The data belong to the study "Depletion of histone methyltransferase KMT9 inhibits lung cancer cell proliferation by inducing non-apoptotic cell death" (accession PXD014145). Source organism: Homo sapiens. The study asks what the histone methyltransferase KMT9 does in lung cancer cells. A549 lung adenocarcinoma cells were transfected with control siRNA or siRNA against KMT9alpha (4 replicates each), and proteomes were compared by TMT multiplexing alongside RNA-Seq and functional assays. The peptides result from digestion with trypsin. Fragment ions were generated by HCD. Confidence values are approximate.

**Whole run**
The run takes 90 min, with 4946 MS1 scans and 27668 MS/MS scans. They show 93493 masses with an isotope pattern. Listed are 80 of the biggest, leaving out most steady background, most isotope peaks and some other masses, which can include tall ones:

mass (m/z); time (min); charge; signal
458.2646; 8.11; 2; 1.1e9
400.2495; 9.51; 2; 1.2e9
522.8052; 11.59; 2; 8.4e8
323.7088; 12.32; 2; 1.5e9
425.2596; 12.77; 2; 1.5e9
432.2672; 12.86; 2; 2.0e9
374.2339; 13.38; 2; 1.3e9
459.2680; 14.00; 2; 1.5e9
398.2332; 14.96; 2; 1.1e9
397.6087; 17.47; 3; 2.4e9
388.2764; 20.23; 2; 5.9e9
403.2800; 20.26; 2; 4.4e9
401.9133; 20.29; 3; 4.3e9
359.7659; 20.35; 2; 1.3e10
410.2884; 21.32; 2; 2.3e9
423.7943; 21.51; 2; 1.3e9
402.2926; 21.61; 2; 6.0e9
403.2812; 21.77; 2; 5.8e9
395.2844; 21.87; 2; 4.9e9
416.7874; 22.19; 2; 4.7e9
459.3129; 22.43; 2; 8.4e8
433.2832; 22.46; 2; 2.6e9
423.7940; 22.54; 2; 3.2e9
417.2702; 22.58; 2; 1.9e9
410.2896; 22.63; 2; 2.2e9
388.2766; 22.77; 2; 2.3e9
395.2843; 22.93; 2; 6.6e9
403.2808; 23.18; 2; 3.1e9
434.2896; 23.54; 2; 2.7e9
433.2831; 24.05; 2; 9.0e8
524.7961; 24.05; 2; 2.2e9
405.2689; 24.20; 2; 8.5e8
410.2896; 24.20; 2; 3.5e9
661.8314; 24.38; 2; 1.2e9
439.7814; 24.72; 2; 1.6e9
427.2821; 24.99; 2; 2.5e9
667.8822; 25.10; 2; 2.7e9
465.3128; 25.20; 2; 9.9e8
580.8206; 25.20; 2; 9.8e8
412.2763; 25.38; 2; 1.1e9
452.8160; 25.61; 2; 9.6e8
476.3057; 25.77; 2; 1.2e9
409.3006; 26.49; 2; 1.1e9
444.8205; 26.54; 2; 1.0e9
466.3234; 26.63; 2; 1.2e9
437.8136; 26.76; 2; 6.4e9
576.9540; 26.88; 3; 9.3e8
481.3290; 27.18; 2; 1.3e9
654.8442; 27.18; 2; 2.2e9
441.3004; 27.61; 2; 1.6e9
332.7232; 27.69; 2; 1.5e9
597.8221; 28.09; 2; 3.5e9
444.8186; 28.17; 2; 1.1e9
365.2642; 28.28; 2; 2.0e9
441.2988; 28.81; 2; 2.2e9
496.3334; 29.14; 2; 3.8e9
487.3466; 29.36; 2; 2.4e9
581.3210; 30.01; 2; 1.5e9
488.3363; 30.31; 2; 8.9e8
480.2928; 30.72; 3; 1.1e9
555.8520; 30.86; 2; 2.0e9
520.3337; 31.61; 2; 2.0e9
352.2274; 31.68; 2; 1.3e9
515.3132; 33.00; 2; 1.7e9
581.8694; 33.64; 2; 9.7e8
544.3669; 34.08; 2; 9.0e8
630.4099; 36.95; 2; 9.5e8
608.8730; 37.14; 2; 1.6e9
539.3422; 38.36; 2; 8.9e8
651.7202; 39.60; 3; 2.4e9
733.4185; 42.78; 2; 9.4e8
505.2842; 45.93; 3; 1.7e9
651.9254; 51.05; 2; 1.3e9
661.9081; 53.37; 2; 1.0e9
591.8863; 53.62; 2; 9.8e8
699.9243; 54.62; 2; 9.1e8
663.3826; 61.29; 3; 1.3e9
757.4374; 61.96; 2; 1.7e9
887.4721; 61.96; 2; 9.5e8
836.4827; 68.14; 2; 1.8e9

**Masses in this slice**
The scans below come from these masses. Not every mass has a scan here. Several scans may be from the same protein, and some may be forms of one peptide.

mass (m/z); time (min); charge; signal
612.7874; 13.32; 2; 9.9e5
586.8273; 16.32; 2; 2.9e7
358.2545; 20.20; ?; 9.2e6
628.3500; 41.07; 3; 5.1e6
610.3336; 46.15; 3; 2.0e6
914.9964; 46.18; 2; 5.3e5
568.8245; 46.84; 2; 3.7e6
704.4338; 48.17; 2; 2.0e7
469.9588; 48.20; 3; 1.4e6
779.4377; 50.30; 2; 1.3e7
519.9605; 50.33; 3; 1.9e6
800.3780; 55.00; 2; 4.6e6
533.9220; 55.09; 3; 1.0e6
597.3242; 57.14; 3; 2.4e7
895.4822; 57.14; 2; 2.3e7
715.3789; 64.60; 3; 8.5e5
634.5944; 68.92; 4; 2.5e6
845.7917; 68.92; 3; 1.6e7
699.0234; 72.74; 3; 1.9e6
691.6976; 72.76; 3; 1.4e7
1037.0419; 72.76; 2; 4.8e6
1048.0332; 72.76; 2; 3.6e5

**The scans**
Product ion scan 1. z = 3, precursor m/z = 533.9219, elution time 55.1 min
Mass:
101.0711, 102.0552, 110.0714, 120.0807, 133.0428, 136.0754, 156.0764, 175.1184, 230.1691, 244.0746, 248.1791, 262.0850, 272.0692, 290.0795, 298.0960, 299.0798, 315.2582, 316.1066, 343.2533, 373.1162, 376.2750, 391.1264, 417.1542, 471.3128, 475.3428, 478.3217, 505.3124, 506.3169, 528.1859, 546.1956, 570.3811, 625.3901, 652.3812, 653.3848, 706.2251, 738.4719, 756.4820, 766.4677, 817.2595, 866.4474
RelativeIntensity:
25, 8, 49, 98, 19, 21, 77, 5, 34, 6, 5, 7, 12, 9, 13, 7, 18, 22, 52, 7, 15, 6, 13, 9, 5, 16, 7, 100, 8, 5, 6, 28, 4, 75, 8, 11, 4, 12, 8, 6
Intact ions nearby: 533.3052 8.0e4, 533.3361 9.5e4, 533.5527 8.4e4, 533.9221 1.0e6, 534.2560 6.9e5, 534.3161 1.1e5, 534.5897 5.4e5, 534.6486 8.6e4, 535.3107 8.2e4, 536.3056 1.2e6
Candidates:
#1 [+229.1629]-LYFLQC[+57.0215]ETC[+57.0215]H, 0.99
Fragment matches: 101.0711 -> imm(Q), 102.0552 -> imm(E), 110.0714 -> imm(H), 120.0807 -> imm(F), 133.0428 -> imm(C(cam)), 136.0754 -> imm(Y), 156.0764 -> y_1, 230.1691 -> cleaved tag, 244.0746 -> int(TC[+57.0215]-H2O), 262.0850 -> int(TC[+57.0215]), 272.0692 -> int(C[+57.0215]E-H2O), 290.0795 -> int(C[+57.0215]E), 298.0960 -> y_2-H2O, 315.2582 -> a_1, 316.1066 -> y_2, 343.2533 -> b_1, 373.1162 -> int(C[+57.0215]ET-H2O), 391.1264 -> int(C[+57.0215]ET), 417.1542 -> y_3, 478.3217 -> a_2, 506.3169 -> b_2, 528.1859 -> y_4-H2O, 546.1956 -> y_4, 625.3901 -> a_3, 653.3848 -> b_3, 706.2251 -> y_5, 738.4719 -> a_4, 766.4677 -> b_4, 817.2595 -> y_6-NH3

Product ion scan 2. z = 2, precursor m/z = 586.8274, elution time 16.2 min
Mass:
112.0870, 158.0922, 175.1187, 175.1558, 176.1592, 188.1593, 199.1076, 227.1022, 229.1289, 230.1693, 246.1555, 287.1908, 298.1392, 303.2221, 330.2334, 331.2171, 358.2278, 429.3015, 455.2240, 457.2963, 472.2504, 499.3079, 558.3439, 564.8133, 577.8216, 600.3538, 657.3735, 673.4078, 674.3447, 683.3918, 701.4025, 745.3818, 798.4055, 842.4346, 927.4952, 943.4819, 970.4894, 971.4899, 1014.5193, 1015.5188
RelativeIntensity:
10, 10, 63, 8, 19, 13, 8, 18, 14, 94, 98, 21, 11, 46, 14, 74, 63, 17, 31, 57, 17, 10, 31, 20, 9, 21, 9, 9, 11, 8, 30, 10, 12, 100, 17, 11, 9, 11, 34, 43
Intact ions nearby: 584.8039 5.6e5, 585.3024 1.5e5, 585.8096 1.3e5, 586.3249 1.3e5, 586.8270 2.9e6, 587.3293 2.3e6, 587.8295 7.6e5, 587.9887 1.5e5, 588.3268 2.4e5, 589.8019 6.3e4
Candidates:
#1 [+229.1629]-TPATTPEAR, 0.99
Fragment matches: 112.0870 -> imm(R-NH3), 158.0922 -> y_1-NH3, 175.1187 -> y_1, 199.1076 -> int(TP), 227.1022 -> int(PE), 229.1289 -> y_2-NH3, 230.1693 -> cleaved tag, 246.1555 -> y_2, 298.1392 -> int(PEA), 303.2221 -> a_1, 331.2171 -> b_1, 455.2240 -> y_4-NH3, 472.2504 -> y_4, 499.3079 -> b_3, 577.8216 -> prec-H2O^2, 600.3538 -> b_4, 673.4078 -> a_5, 674.3447 -> y_6, 683.3918 -> b_5-H2O, 701.4025 -> b_5, 745.3818 -> y_7, 842.4346 -> y_8, 927.4952 -> b_7

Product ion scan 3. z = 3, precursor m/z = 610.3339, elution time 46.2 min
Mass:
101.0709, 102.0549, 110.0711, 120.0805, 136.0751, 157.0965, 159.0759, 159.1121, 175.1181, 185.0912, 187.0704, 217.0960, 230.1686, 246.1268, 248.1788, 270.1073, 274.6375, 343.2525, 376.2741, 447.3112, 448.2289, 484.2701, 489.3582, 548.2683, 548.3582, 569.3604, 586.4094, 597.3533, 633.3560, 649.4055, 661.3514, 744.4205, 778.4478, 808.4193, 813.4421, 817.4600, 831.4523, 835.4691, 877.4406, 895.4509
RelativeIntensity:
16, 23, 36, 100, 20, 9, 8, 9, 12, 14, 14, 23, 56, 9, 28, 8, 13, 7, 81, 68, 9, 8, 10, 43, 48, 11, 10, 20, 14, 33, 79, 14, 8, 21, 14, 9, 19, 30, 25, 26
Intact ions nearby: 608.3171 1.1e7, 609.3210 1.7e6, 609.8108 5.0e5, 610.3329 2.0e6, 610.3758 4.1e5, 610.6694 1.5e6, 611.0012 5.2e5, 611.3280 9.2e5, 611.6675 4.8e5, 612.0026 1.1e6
Candidates:
#1 [+229.1629]-GM[+15.9949]GGLFSVGETTAK[+229.1629], 0.99
Fragment matches: 102.0549 -> imm(E), 120.0805 -> imm(F), 157.0965 -> int(VG), 159.0759 -> int(GE-CO), 187.0704 -> int(GE), 230.1686 -> cleaved tag, 376.2741 -> y_1, 447.3112 -> y_2, 484.2701 -> b_4-CH4SO, 548.2683 -> b_4, 548.3582 -> y_3, 597.3533 -> b_5-CH4SO, 633.3560 -> a_5, 649.4055 -> y_4, 661.3514 -> b_5, 744.4205 -> b_6-CH4SO, 778.4478 -> y_5, 808.4193 -> b_6, 817.4600 -> y_6-H2O, 831.4523 -> b_7-CH4SO, 835.4691 -> y_6, 877.4406 -> b_7-H2O, 895.4509 -> b_7

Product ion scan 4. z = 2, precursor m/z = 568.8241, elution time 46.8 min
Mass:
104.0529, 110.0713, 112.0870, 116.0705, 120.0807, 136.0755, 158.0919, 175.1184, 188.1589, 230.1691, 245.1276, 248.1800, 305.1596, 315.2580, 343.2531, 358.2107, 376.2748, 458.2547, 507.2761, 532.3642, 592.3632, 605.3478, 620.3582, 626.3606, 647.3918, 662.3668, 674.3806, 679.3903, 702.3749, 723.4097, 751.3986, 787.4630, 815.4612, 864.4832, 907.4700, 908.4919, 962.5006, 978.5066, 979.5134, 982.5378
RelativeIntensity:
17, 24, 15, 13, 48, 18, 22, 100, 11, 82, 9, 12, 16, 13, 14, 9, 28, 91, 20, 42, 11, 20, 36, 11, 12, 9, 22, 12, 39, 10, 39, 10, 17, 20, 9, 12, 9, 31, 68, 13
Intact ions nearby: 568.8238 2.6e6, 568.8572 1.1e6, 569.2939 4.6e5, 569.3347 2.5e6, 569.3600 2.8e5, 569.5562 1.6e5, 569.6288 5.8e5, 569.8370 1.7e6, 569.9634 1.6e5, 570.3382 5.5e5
Candidates:
#1 [+229.1629]-GGNPFLFR, 0.98
Fragment matches: 112.0870 -> imm(R-NH3), 120.0807 -> imm(F), 158.0919 -> y_1-NH3, 175.1184 -> y_1, 230.1691 -> cleaved tag, 305.1596 -> y_2-NH3, 358.2107 -> int(PFL), 458.2547 -> b_3, 662.3668 -> y_5-NH3, 674.3806 -> a_5, 679.3903 -> y_5, 702.3749 -> b_5, 787.4630 -> a_6, 815.4612 -> b_6

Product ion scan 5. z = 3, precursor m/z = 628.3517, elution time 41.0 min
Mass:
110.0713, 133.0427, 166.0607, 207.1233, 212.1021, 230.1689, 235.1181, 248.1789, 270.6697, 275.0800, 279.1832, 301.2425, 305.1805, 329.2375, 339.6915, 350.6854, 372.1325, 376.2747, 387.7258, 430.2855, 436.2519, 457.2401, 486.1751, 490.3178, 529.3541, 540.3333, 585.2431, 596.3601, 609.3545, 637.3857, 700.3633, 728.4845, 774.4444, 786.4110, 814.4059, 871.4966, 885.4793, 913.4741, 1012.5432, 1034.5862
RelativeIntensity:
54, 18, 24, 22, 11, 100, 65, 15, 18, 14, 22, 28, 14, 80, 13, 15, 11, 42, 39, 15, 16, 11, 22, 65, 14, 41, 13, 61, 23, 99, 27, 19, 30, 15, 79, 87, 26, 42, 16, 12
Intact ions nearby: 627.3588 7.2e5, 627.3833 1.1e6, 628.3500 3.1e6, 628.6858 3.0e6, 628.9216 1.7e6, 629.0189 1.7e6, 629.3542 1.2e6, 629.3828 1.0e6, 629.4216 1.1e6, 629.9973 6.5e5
Candidates:
#1 [+229.1629]-VPNC[+57.0215]NVVPHFNK[+229.1629], 0.99
Fragment matches: 110.0713 -> imm(H), 133.0427 -> imm(C(cam)), 207.1233 -> int(PH-CO), 212.1021 -> int(PN), 230.1689 -> cleaved tag, 235.1181 -> int(PH), 275.0800 -> int(NC[+57.0215]), 301.2425 -> a_1, 329.2375 -> b_1, 372.1325 -> int(PNC[+57.0215]), 376.2747 -> y_1, 387.7258 -> y_4^2, 436.2519 -> y_5^2, 486.1751 -> int(PNC[+57.0215]N), 490.3178 -> y_2, 540.3333 -> b_3, 585.2431 -> int(PNC[+57.0215]NV), 637.3857 -> y_3, 700.3633 -> b_4, 774.4444 -> y_4, 786.4110 -> a_5, 814.4059 -> b_5, 871.4966 -> y_5, 885.4793 -> a_6, 913.4741 -> b_6, 1012.5432 -> b_7

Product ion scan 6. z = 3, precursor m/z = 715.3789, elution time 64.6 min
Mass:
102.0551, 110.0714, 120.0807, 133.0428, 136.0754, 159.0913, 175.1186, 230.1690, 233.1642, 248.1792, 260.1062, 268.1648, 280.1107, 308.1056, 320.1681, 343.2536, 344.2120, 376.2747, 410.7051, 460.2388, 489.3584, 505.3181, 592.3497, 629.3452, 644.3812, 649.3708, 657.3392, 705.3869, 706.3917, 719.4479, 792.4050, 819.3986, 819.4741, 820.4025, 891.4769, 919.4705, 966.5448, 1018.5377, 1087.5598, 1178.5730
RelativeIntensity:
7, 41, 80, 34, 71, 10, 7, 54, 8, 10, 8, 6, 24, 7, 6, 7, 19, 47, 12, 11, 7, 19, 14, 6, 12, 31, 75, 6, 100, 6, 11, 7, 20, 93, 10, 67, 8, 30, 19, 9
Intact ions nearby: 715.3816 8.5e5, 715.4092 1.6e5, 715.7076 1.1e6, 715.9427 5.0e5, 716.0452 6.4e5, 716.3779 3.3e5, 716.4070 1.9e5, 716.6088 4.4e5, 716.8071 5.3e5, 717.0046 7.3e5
Candidates:
#1 [+229.1629]-NPSEYVVC[+57.0215]FLGGSEK[+229.1629], 0.90
Fragment matches: 102.0551 -> imm(E), 120.0807 -> imm(F), 133.0428 -> imm(C(cam)), 136.0754 -> imm(Y), 230.1690 -> cleaved tag, 260.1062 -> int(VC[+57.0215]), 280.1107 -> int(C[+57.0215]F-CO), 308.1056 -> int(C[+57.0215]F), 344.2120 -> b_1, 376.2747 -> y_1, 505.3181 -> y_2, 592.3497 -> y_3, 629.3452 -> a_4, 649.3708 -> y_4, 657.3392 -> b_4, 706.3917 -> y_5, 792.4050 -> a_5, 819.4741 -> y_6, 820.4025 -> b_5, 891.4769 -> a_6, 919.4705 -> b_6, 966.5448 -> y_7, 1018.5377 -> b_7, 1178.5730 -> b_8

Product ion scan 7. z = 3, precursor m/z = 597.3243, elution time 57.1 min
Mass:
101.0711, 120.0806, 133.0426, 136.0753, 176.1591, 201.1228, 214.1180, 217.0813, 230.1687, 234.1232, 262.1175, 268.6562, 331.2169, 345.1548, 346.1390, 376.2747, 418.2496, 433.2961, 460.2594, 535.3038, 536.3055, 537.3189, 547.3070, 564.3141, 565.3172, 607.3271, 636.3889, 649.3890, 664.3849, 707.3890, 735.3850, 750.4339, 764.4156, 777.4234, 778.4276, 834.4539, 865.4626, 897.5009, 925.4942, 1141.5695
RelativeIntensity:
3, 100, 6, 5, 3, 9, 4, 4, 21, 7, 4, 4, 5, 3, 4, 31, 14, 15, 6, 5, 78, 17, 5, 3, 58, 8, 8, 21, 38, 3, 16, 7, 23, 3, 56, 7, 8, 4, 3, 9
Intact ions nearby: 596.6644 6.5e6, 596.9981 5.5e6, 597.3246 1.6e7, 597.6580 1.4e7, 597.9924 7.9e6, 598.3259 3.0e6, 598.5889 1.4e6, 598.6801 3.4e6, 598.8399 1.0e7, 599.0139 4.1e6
Candidates:
#1 [+229.1629]-TSFVNFTDIC[+57.0215]K[+229.1629], 0.99
Fragment matches: 120.0806 -> imm(F), 133.0426 -> imm(C(cam)), 214.1180 -> int(VN), 217.0813 -> int(TD), 230.1687 -> cleaved tag, 234.1232 -> int(NF-CO), 262.1175 -> int(NF), 268.6562 -> y_2^2, 331.2169 -> b_1, 376.2747 -> y_1, 418.2496 -> b_2, 536.3055 -> y_2, 537.3189 -> a_3, 547.3070 -> b_3-H2O, 565.3172 -> b_3, 636.3889 -> a_4, 649.3890 -> y_3, 664.3849 -> b_4, 750.4339 -> a_5, 764.4156 -> y_4, 778.4276 -> b_5, 865.4626 -> y_5, 897.5009 -> a_6, 925.4942 -> b_6, 1141.5695 -> b_8

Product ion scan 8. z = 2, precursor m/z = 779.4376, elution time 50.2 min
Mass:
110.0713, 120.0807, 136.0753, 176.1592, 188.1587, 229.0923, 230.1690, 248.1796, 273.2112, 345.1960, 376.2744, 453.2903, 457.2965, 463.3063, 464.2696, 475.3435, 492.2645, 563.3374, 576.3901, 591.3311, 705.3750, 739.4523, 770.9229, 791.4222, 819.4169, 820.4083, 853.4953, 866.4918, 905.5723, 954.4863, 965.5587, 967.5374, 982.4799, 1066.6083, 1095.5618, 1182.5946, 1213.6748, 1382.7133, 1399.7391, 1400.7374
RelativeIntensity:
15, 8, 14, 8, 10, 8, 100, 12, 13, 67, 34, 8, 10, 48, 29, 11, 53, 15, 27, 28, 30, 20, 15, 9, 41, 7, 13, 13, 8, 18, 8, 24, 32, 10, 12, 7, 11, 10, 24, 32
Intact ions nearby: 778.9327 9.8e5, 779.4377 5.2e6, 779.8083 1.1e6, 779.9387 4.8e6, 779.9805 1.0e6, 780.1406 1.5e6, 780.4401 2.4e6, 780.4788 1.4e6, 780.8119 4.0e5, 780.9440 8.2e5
Candidates:
#1 [+229.1629]-DFVNNYLSK[+229.1629], 0.99
Fragment matches: 120.0807 -> imm(F), 136.0753 -> imm(Y), 229.0923 -> int(NN), 230.1690 -> cleaved tag, 345.1960 -> b_1, 376.2744 -> y_1, 463.3063 -> y_2, 464.2696 -> a_2, 492.2645 -> b_2, 563.3374 -> a_3, 576.3901 -> y_3, 591.3311 -> b_3, 705.3750 -> b_4, 739.4523 -> y_4, 770.9229 -> prec-NH3^2, 791.4222 -> a_5, 819.4169 -> b_5, 853.4953 -> y_5, 954.4863 -> a_6, 967.5374 -> y_6, 982.4799 -> b_6, 1066.6083 -> y_7, 1095.5618 -> b_7, 1182.5946 -> b_8, 1213.6748 -> y_8

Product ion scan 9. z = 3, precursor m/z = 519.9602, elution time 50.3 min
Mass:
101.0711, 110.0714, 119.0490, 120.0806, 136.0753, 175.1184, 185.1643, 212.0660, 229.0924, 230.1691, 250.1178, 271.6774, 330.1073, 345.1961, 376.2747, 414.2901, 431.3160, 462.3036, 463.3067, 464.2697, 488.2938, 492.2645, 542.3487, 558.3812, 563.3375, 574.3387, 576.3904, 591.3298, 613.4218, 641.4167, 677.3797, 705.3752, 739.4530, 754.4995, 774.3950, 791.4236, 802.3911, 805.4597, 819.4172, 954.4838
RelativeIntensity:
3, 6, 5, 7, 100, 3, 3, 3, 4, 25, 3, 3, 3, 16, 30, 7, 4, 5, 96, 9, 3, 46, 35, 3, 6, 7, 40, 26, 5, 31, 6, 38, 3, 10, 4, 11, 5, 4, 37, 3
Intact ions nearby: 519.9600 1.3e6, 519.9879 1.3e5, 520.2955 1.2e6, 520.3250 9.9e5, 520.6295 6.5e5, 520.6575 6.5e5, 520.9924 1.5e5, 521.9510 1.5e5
The same neutral mass as scan 8, at another charge and at about the same time. The peaks in common include that scan's b_2, b_3, b_4, b_5, y_1, y_2, y_3 and y_4.
Candidates:
#1 [+229.1629]-DFVNNYLSK[+229.1629], 0.99
Fragment matches: 120.0806 -> imm(F), 136.0753 -> imm(Y), 229.0924 -> int(NN), 230.1691 -> cleaved tag, 345.1961 -> b_1, 376.2747 -> y_1, 463.3067 -> y_2, 464.2697 -> a_2, 492.2645 -> b_2, 558.3812 -> y_3-H2O, 563.3375 -> a_3, 576.3904 -> y_3, 591.3298 -> b_3, 677.3797 -> a_4, 705.3752 -> b_4, 739.4530 -> y_4, 791.4236 -> a_5, 802.3911 -> b_5-NH3, 819.4172 -> b_5

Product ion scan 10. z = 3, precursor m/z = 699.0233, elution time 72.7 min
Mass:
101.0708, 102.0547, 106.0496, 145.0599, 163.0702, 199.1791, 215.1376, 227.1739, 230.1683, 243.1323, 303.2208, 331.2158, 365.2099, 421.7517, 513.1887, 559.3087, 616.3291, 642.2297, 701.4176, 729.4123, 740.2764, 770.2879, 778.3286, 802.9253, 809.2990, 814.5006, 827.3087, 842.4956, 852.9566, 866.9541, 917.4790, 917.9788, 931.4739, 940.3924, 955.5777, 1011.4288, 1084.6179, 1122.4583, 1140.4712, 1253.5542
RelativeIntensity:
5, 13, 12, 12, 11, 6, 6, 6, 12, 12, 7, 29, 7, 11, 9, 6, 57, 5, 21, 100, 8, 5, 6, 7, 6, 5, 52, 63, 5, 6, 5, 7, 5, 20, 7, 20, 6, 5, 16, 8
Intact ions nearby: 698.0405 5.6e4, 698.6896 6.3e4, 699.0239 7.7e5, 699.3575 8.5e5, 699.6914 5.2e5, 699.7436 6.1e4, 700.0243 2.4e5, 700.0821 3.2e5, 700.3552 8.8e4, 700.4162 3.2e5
Candidates:
#1 [+229.1629]-TPMGLLLEALGQEQEAGS with a sodium ion in place of a proton (+21.982 Da) (unlocalised), 0.90
Fragment matches: 101.0708 -> imm(Q), 102.0547 -> imm(E), 106.0496 -> y_1, 145.0599 -> y_2-H2O, 163.0702 -> y_2, 199.1791 -> int(LL-CO), 215.1376 -> int(LE-CO), 227.1739 -> int(LL), 230.1683 -> cleaved tag, 243.1323 -> int(LE), 303.2208 -> a_1, 331.2158 -> b_1, 559.3087 -> b_3, 616.3291 -> b_4, 642.2297 -> y_6, 701.4176 -> a_5, 729.4123 -> b_5, 770.2879 -> y_7, 809.2990 -> y_8-H2O, 814.5006 -> a_6, 827.3087 -> y_8, 842.4956 -> b_6, 940.3924 -> y_9, 955.5777 -> b_7, 1011.4288 -> y_10, 1084.6179 -> b_8, 1122.4583 -> y_11-H2O, 1140.4712 -> y_11, 1253.5542 -> y_12

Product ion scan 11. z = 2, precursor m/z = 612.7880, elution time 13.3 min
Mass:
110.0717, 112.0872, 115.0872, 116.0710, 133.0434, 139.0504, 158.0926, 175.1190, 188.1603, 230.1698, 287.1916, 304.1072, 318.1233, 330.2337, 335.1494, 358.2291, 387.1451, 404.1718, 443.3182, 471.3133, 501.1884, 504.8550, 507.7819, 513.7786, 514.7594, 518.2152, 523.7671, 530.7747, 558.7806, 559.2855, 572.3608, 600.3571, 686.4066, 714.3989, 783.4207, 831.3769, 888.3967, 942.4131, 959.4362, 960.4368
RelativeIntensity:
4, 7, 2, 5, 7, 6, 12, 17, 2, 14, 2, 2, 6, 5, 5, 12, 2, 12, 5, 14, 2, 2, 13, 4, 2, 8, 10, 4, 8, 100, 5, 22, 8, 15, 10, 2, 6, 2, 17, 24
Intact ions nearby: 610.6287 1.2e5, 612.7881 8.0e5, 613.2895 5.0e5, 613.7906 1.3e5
Candidates: not identified

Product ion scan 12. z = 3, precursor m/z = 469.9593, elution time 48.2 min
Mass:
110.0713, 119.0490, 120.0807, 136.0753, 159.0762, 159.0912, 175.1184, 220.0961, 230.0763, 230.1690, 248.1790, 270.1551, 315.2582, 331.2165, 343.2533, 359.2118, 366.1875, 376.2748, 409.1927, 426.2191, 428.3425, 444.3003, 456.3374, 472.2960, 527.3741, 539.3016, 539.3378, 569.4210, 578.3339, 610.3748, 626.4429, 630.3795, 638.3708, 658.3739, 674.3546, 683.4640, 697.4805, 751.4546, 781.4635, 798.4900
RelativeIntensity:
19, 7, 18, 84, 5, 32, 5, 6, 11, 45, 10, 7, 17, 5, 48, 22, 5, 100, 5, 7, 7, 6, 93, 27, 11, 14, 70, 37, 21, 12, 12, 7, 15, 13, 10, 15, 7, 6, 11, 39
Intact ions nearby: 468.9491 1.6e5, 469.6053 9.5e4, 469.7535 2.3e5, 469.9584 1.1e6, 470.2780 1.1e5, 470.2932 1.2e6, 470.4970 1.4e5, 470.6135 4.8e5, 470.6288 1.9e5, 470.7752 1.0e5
Candidates:
#1 [+229.1629]-ILINDAYK[+229.1629], 0.99
Fragment matches: 136.0753 -> imm(Y), 230.0763 -> int(ND), 230.1690 -> cleaved tag, 315.2582 -> a_1, 343.2533 -> b_1, 376.2748 -> y_1, 428.3425 -> a_2, 456.3374 -> b_2, 539.3378 -> y_2, 569.4210 -> b_3, 610.3748 -> y_3, 683.4640 -> b_4, 781.4635 -> b_5-NH3, 798.4900 -> b_5

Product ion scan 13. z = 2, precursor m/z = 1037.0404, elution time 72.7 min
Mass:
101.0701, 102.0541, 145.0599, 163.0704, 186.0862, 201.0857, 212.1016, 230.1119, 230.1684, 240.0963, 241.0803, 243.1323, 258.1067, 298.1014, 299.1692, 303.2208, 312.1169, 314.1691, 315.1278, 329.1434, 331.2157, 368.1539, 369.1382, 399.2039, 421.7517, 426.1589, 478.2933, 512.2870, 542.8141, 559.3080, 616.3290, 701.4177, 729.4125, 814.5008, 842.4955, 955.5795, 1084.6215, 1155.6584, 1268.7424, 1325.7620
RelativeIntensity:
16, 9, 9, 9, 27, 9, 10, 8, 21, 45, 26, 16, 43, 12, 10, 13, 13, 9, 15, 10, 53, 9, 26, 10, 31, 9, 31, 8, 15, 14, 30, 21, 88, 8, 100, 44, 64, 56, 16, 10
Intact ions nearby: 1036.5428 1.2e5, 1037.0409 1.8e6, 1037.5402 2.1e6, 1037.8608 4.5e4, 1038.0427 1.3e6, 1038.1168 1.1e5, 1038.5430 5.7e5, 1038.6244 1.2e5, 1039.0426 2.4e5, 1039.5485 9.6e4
Compared with scan 10, this peptide measures about 21.98 Da lighter. The peaks in common include scan 10's b_1, b_3, b_4, b_5, b_6, b_7, b_8 and y_2.
Candidates:
#1 [+229.1629]-TPMGLLLEALGQEQEAGS, 0.99
Fragment matches: 101.0701 -> imm(Q), 102.0541 -> imm(E), 145.0599 -> y_2-H2O, 163.0704 -> y_2, 186.0862 -> int(GQ), 201.0857 -> int(EA), 230.1119 -> int(QE-CO), 230.1684 -> cleaved tag, 240.0963 -> int(QE-H2O), 243.1323 -> int(LE), 258.1067 -> int(QE), 299.1692 -> int(LGQ), 303.2208 -> a_1, 314.1691 -> int(LEA), 315.1278 -> int(GQE), 329.1434 -> int(QEA), 331.2157 -> b_1, 399.2039 -> int(PMGL), 512.2870 -> int(PMGLL), 559.3080 -> b_3, 616.3290 -> b_4, 701.4177 -> a_5, 729.4125 -> b_5, 814.5008 -> a_6, 842.4955 -> b_6, 955.5795 -> b_7, 1084.6215 -> b_8, 1155.6584 -> b_9, 1268.7424 -> b_10, 1325.7620 -> b_11

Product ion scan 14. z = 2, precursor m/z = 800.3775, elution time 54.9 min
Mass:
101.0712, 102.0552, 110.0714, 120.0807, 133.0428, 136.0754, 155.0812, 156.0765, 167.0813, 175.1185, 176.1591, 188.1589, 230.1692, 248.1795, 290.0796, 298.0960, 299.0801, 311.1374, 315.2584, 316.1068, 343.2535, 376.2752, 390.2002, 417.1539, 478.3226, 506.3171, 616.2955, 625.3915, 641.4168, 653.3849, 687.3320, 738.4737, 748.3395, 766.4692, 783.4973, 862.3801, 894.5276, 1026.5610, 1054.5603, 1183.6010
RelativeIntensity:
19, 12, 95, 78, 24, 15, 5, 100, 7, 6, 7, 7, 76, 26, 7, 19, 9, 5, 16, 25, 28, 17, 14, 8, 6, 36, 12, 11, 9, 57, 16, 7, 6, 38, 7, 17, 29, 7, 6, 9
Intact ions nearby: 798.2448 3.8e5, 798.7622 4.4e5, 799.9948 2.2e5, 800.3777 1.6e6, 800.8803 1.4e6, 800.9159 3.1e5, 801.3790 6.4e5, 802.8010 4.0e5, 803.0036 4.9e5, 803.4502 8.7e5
The same neutral mass as scan 1, in a different charge state and at about the same time. The peaks in common include that scan's b_1, b_2, b_3, b_4, y_1, y_2 and y_3.
Candidates:
#1 [+229.1629]-LYFLQC[+57.0215]ETC[+57.0215]H, 0.99
Fragment matches: 101.0712 -> imm(Q), 102.0552 -> imm(E), 110.0714 -> imm(H), 120.0807 -> imm(F), 133.0428 -> imm(C(cam)), 136.0754 -> imm(Y), 156.0765 -> y_1, 230.1692 -> cleaved tag, 290.0796 -> int(C[+57.0215]E), 298.0960 -> y_2-H2O, 311.1374 -> int(YF), 315.2584 -> a_1, 316.1068 -> y_2, 343.2535 -> b_1, 417.1539 -> y_3, 478.3226 -> a_2, 506.3171 -> b_2, 625.3915 -> a_3, 653.3849 -> b_3, 738.4737 -> a_4, 766.4692 -> b_4, 894.5276 -> b_5, 1026.5610 -> a_6, 1054.5603 -> b_6, 1183.6010 -> b_7

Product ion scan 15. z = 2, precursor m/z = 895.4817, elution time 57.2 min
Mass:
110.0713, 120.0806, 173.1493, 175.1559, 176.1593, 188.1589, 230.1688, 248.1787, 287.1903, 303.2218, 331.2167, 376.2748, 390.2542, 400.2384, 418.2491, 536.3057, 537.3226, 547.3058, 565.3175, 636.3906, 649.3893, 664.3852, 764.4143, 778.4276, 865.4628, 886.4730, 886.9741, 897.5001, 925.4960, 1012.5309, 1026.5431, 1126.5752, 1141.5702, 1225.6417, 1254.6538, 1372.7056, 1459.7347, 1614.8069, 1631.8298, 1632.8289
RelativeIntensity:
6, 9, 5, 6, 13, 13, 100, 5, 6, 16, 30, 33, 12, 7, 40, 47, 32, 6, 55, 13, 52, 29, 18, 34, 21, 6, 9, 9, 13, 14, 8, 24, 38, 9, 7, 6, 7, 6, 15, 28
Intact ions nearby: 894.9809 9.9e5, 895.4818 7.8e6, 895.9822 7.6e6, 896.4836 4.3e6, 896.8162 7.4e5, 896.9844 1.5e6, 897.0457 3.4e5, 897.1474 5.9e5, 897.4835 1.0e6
Same neutral mass as scan 7, at another charge and at about the same time. The peaks in common include that scan's b_5, b_6, b_8, y_1, y_2, y_3, y_4 and y_5.
Candidates:
#1 [+229.1629]-TSFVNFTDIC[+57.0215]K[+229.1629], 0.99
Fragment matches: 120.0806 -> imm(F), 230.1688 -> cleaved tag, 303.2218 -> a_1, 331.2167 -> b_1, 376.2748 -> y_1, 390.2542 -> a_2, 400.2384 -> b_2-H2O, 418.2491 -> b_2, 536.3057 -> y_2, 537.3226 -> a_3, 547.3058 -> b_3-H2O, 565.3175 -> b_3, 636.3906 -> a_4, 649.3893 -> y_3, 664.3852 -> b_4, 764.4143 -> y_4, 778.4276 -> b_5, 865.4628 -> y_5, 886.4730 -> prec-H2O^2, 886.9741 -> prec-NH3^2, 897.5001 -> a_6, 925.4960 -> b_6, 1012.5309 -> y_6, 1026.5431 -> b_7, 1126.5752 -> y_7, 1141.5702 -> b_8, 1225.6417 -> y_8, 1254.6538 -> b_9, 1372.7056 -> y_9, 1459.7347 -> y_10

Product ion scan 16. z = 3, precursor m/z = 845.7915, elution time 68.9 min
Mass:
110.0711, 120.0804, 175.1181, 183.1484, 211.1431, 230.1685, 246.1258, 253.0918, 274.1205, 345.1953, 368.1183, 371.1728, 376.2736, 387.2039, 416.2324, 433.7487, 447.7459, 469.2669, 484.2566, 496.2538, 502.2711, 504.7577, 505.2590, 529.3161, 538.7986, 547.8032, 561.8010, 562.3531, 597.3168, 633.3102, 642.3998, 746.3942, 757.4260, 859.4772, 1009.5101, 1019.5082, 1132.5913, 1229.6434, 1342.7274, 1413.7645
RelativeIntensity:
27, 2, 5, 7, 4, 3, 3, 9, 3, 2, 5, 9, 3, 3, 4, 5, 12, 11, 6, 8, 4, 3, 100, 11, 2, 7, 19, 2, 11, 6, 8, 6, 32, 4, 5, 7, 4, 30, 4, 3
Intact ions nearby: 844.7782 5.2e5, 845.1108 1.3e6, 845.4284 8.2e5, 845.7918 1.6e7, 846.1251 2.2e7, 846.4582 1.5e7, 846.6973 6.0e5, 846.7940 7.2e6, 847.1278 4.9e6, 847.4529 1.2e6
Candidates:
#1 [+229.1629]-DALLDHDLALPLC[+57.0215]LLMAQQR, 0.99
Fragment matches: 110.0711 -> imm(H), 175.1181 -> y_1, 183.1484 -> int(LP-CO), 211.1431 -> int(LP), 230.1685 -> cleaved tag, 246.1258 -> int(LC[+57.0215]-CO), 253.0918 -> int(DH), 274.1205 -> int(LC[+57.0215]), 345.1953 -> b_1, 368.1183 -> int(DHD), 371.1728 -> int(PLC[+57.0215]), 387.2039 -> int(LC[+57.0215]L), 416.2324 -> b_2, 447.7459 -> b_6^2, 484.2566 -> int(LPLC[+57.0215]), 496.2538 -> b_7-H2O^2, 502.2711 -> y_4, 505.2590 -> b_7^2, 529.3161 -> b_3, 561.8010 -> b_8^2, 597.3168 -> b_9^2, 633.3102 -> y_5, 642.3998 -> b_4, 746.3942 -> y_6, 757.4260 -> b_5, 859.4772 -> y_7, 1009.5101 -> b_7, 1019.5082 -> y_8, 1132.5913 -> y_9, 1229.6434 -> y_10, 1342.7274 -> y_11, 1413.7645 -> y_12

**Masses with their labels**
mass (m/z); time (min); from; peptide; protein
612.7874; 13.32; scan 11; unknown; -
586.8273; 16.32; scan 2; [+229.1629]-TPATTPEAR; THOC2
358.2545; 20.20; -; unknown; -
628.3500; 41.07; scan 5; [+229.1629]-VPNC[+57.0215]NVVPHFNK[+229.1629]; UBA3
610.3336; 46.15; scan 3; [+229.1629]-GM[+15.9949]GGLFSVGETTAK[+229.1629]; AFG3L2
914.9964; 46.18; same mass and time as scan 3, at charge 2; [+229.1629]-GM[+15.9949]GGLFSVGETTAK[+229.1629]; AFG3L2
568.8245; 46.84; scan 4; [+229.1629]-GGNPFLFR; C17orf75
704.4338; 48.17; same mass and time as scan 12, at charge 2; [+229.1629]-ILINDAYK[+229.1629]; AFG3L2
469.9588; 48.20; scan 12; [+229.1629]-ILINDAYK[+229.1629]; AFG3L2
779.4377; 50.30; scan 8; [+229.1629]-DFVNNYLSK[+229.1629]; AFG3L2
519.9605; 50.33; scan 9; [+229.1629]-DFVNNYLSK[+229.1629]; AFG3L2
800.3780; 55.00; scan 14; [+229.1629]-LYFLQC[+57.0215]ETC[+57.0215]H; EIF2S2
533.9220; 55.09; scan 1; [+229.1629]-LYFLQC[+57.0215]ETC[+57.0215]H; EIF2S2
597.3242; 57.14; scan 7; [+229.1629]-TSFVNFTDIC[+57.0215]K[+229.1629]; EIF2S2
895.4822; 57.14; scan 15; [+229.1629]-TSFVNFTDIC[+57.0215]K[+229.1629]; EIF2S2
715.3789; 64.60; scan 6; [+229.1629]-NPSEYVVC[+57.0215]FLGGSEK[+229.1629]; C17orf75
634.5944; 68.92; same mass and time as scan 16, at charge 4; [+229.1629]-DALLDHDLALPLC[+57.0215]LLMAQQR; THOC2
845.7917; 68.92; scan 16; [+229.1629]-DALLDHDLALPLC[+57.0215]LLMAQQR; THOC2
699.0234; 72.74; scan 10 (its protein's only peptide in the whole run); [+229.1629]-TPMGLLLEALGQEQEAGS with a sodium ion in place of a proton (+21.982 Da) (unlocalised); PRAF2 (rests on one peptide)
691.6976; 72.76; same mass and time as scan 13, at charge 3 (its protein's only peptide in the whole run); [+229.1629]-TPMGLLLEALGQEQEAGS; PRAF2 (rests on one peptide)
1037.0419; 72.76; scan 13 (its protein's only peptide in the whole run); [+229.1629]-TPMGLLLEALGQEQEAGS; PRAF2 (rests on one peptide)
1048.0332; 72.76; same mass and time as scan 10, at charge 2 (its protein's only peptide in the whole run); [+229.1629]-TPMGLLLEALGQEQEAGS, carrying a sodium ion in place of a proton (+21.982 Da) at an undetermined site; PRAF2 (rests on one peptide)

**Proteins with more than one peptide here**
- Scans 1, 7, 14 and 15: 2 peptides of Eukaryotic translation initiation factor 2 subunit 2 (EIF2S2, P20042). These scans cover residues 217-227 and 297-306 of its 333 residues.
- Scans 2 and 16: 2 peptides of THO complex subunit 2 (THOC2, Q8NI27). These scans cover residues 731-750 and 1285-1293 of its 1593 residues.
- Scans 3, 8, 9 and 12: 3 peptides of Mitochondrial inner membrane m-AAA protease component AFG3L2 (AFG3L2, Q9Y4W6). These scans cover residues 174-182, 284-297 and 703-710 of its 797 residues.
- Scans 4 and 6: 2 peptides of Protein Njmu-R1 (C17orf75, Q9HAS0). These scans cover residues 146-160 and 309-316 of its 396 residues.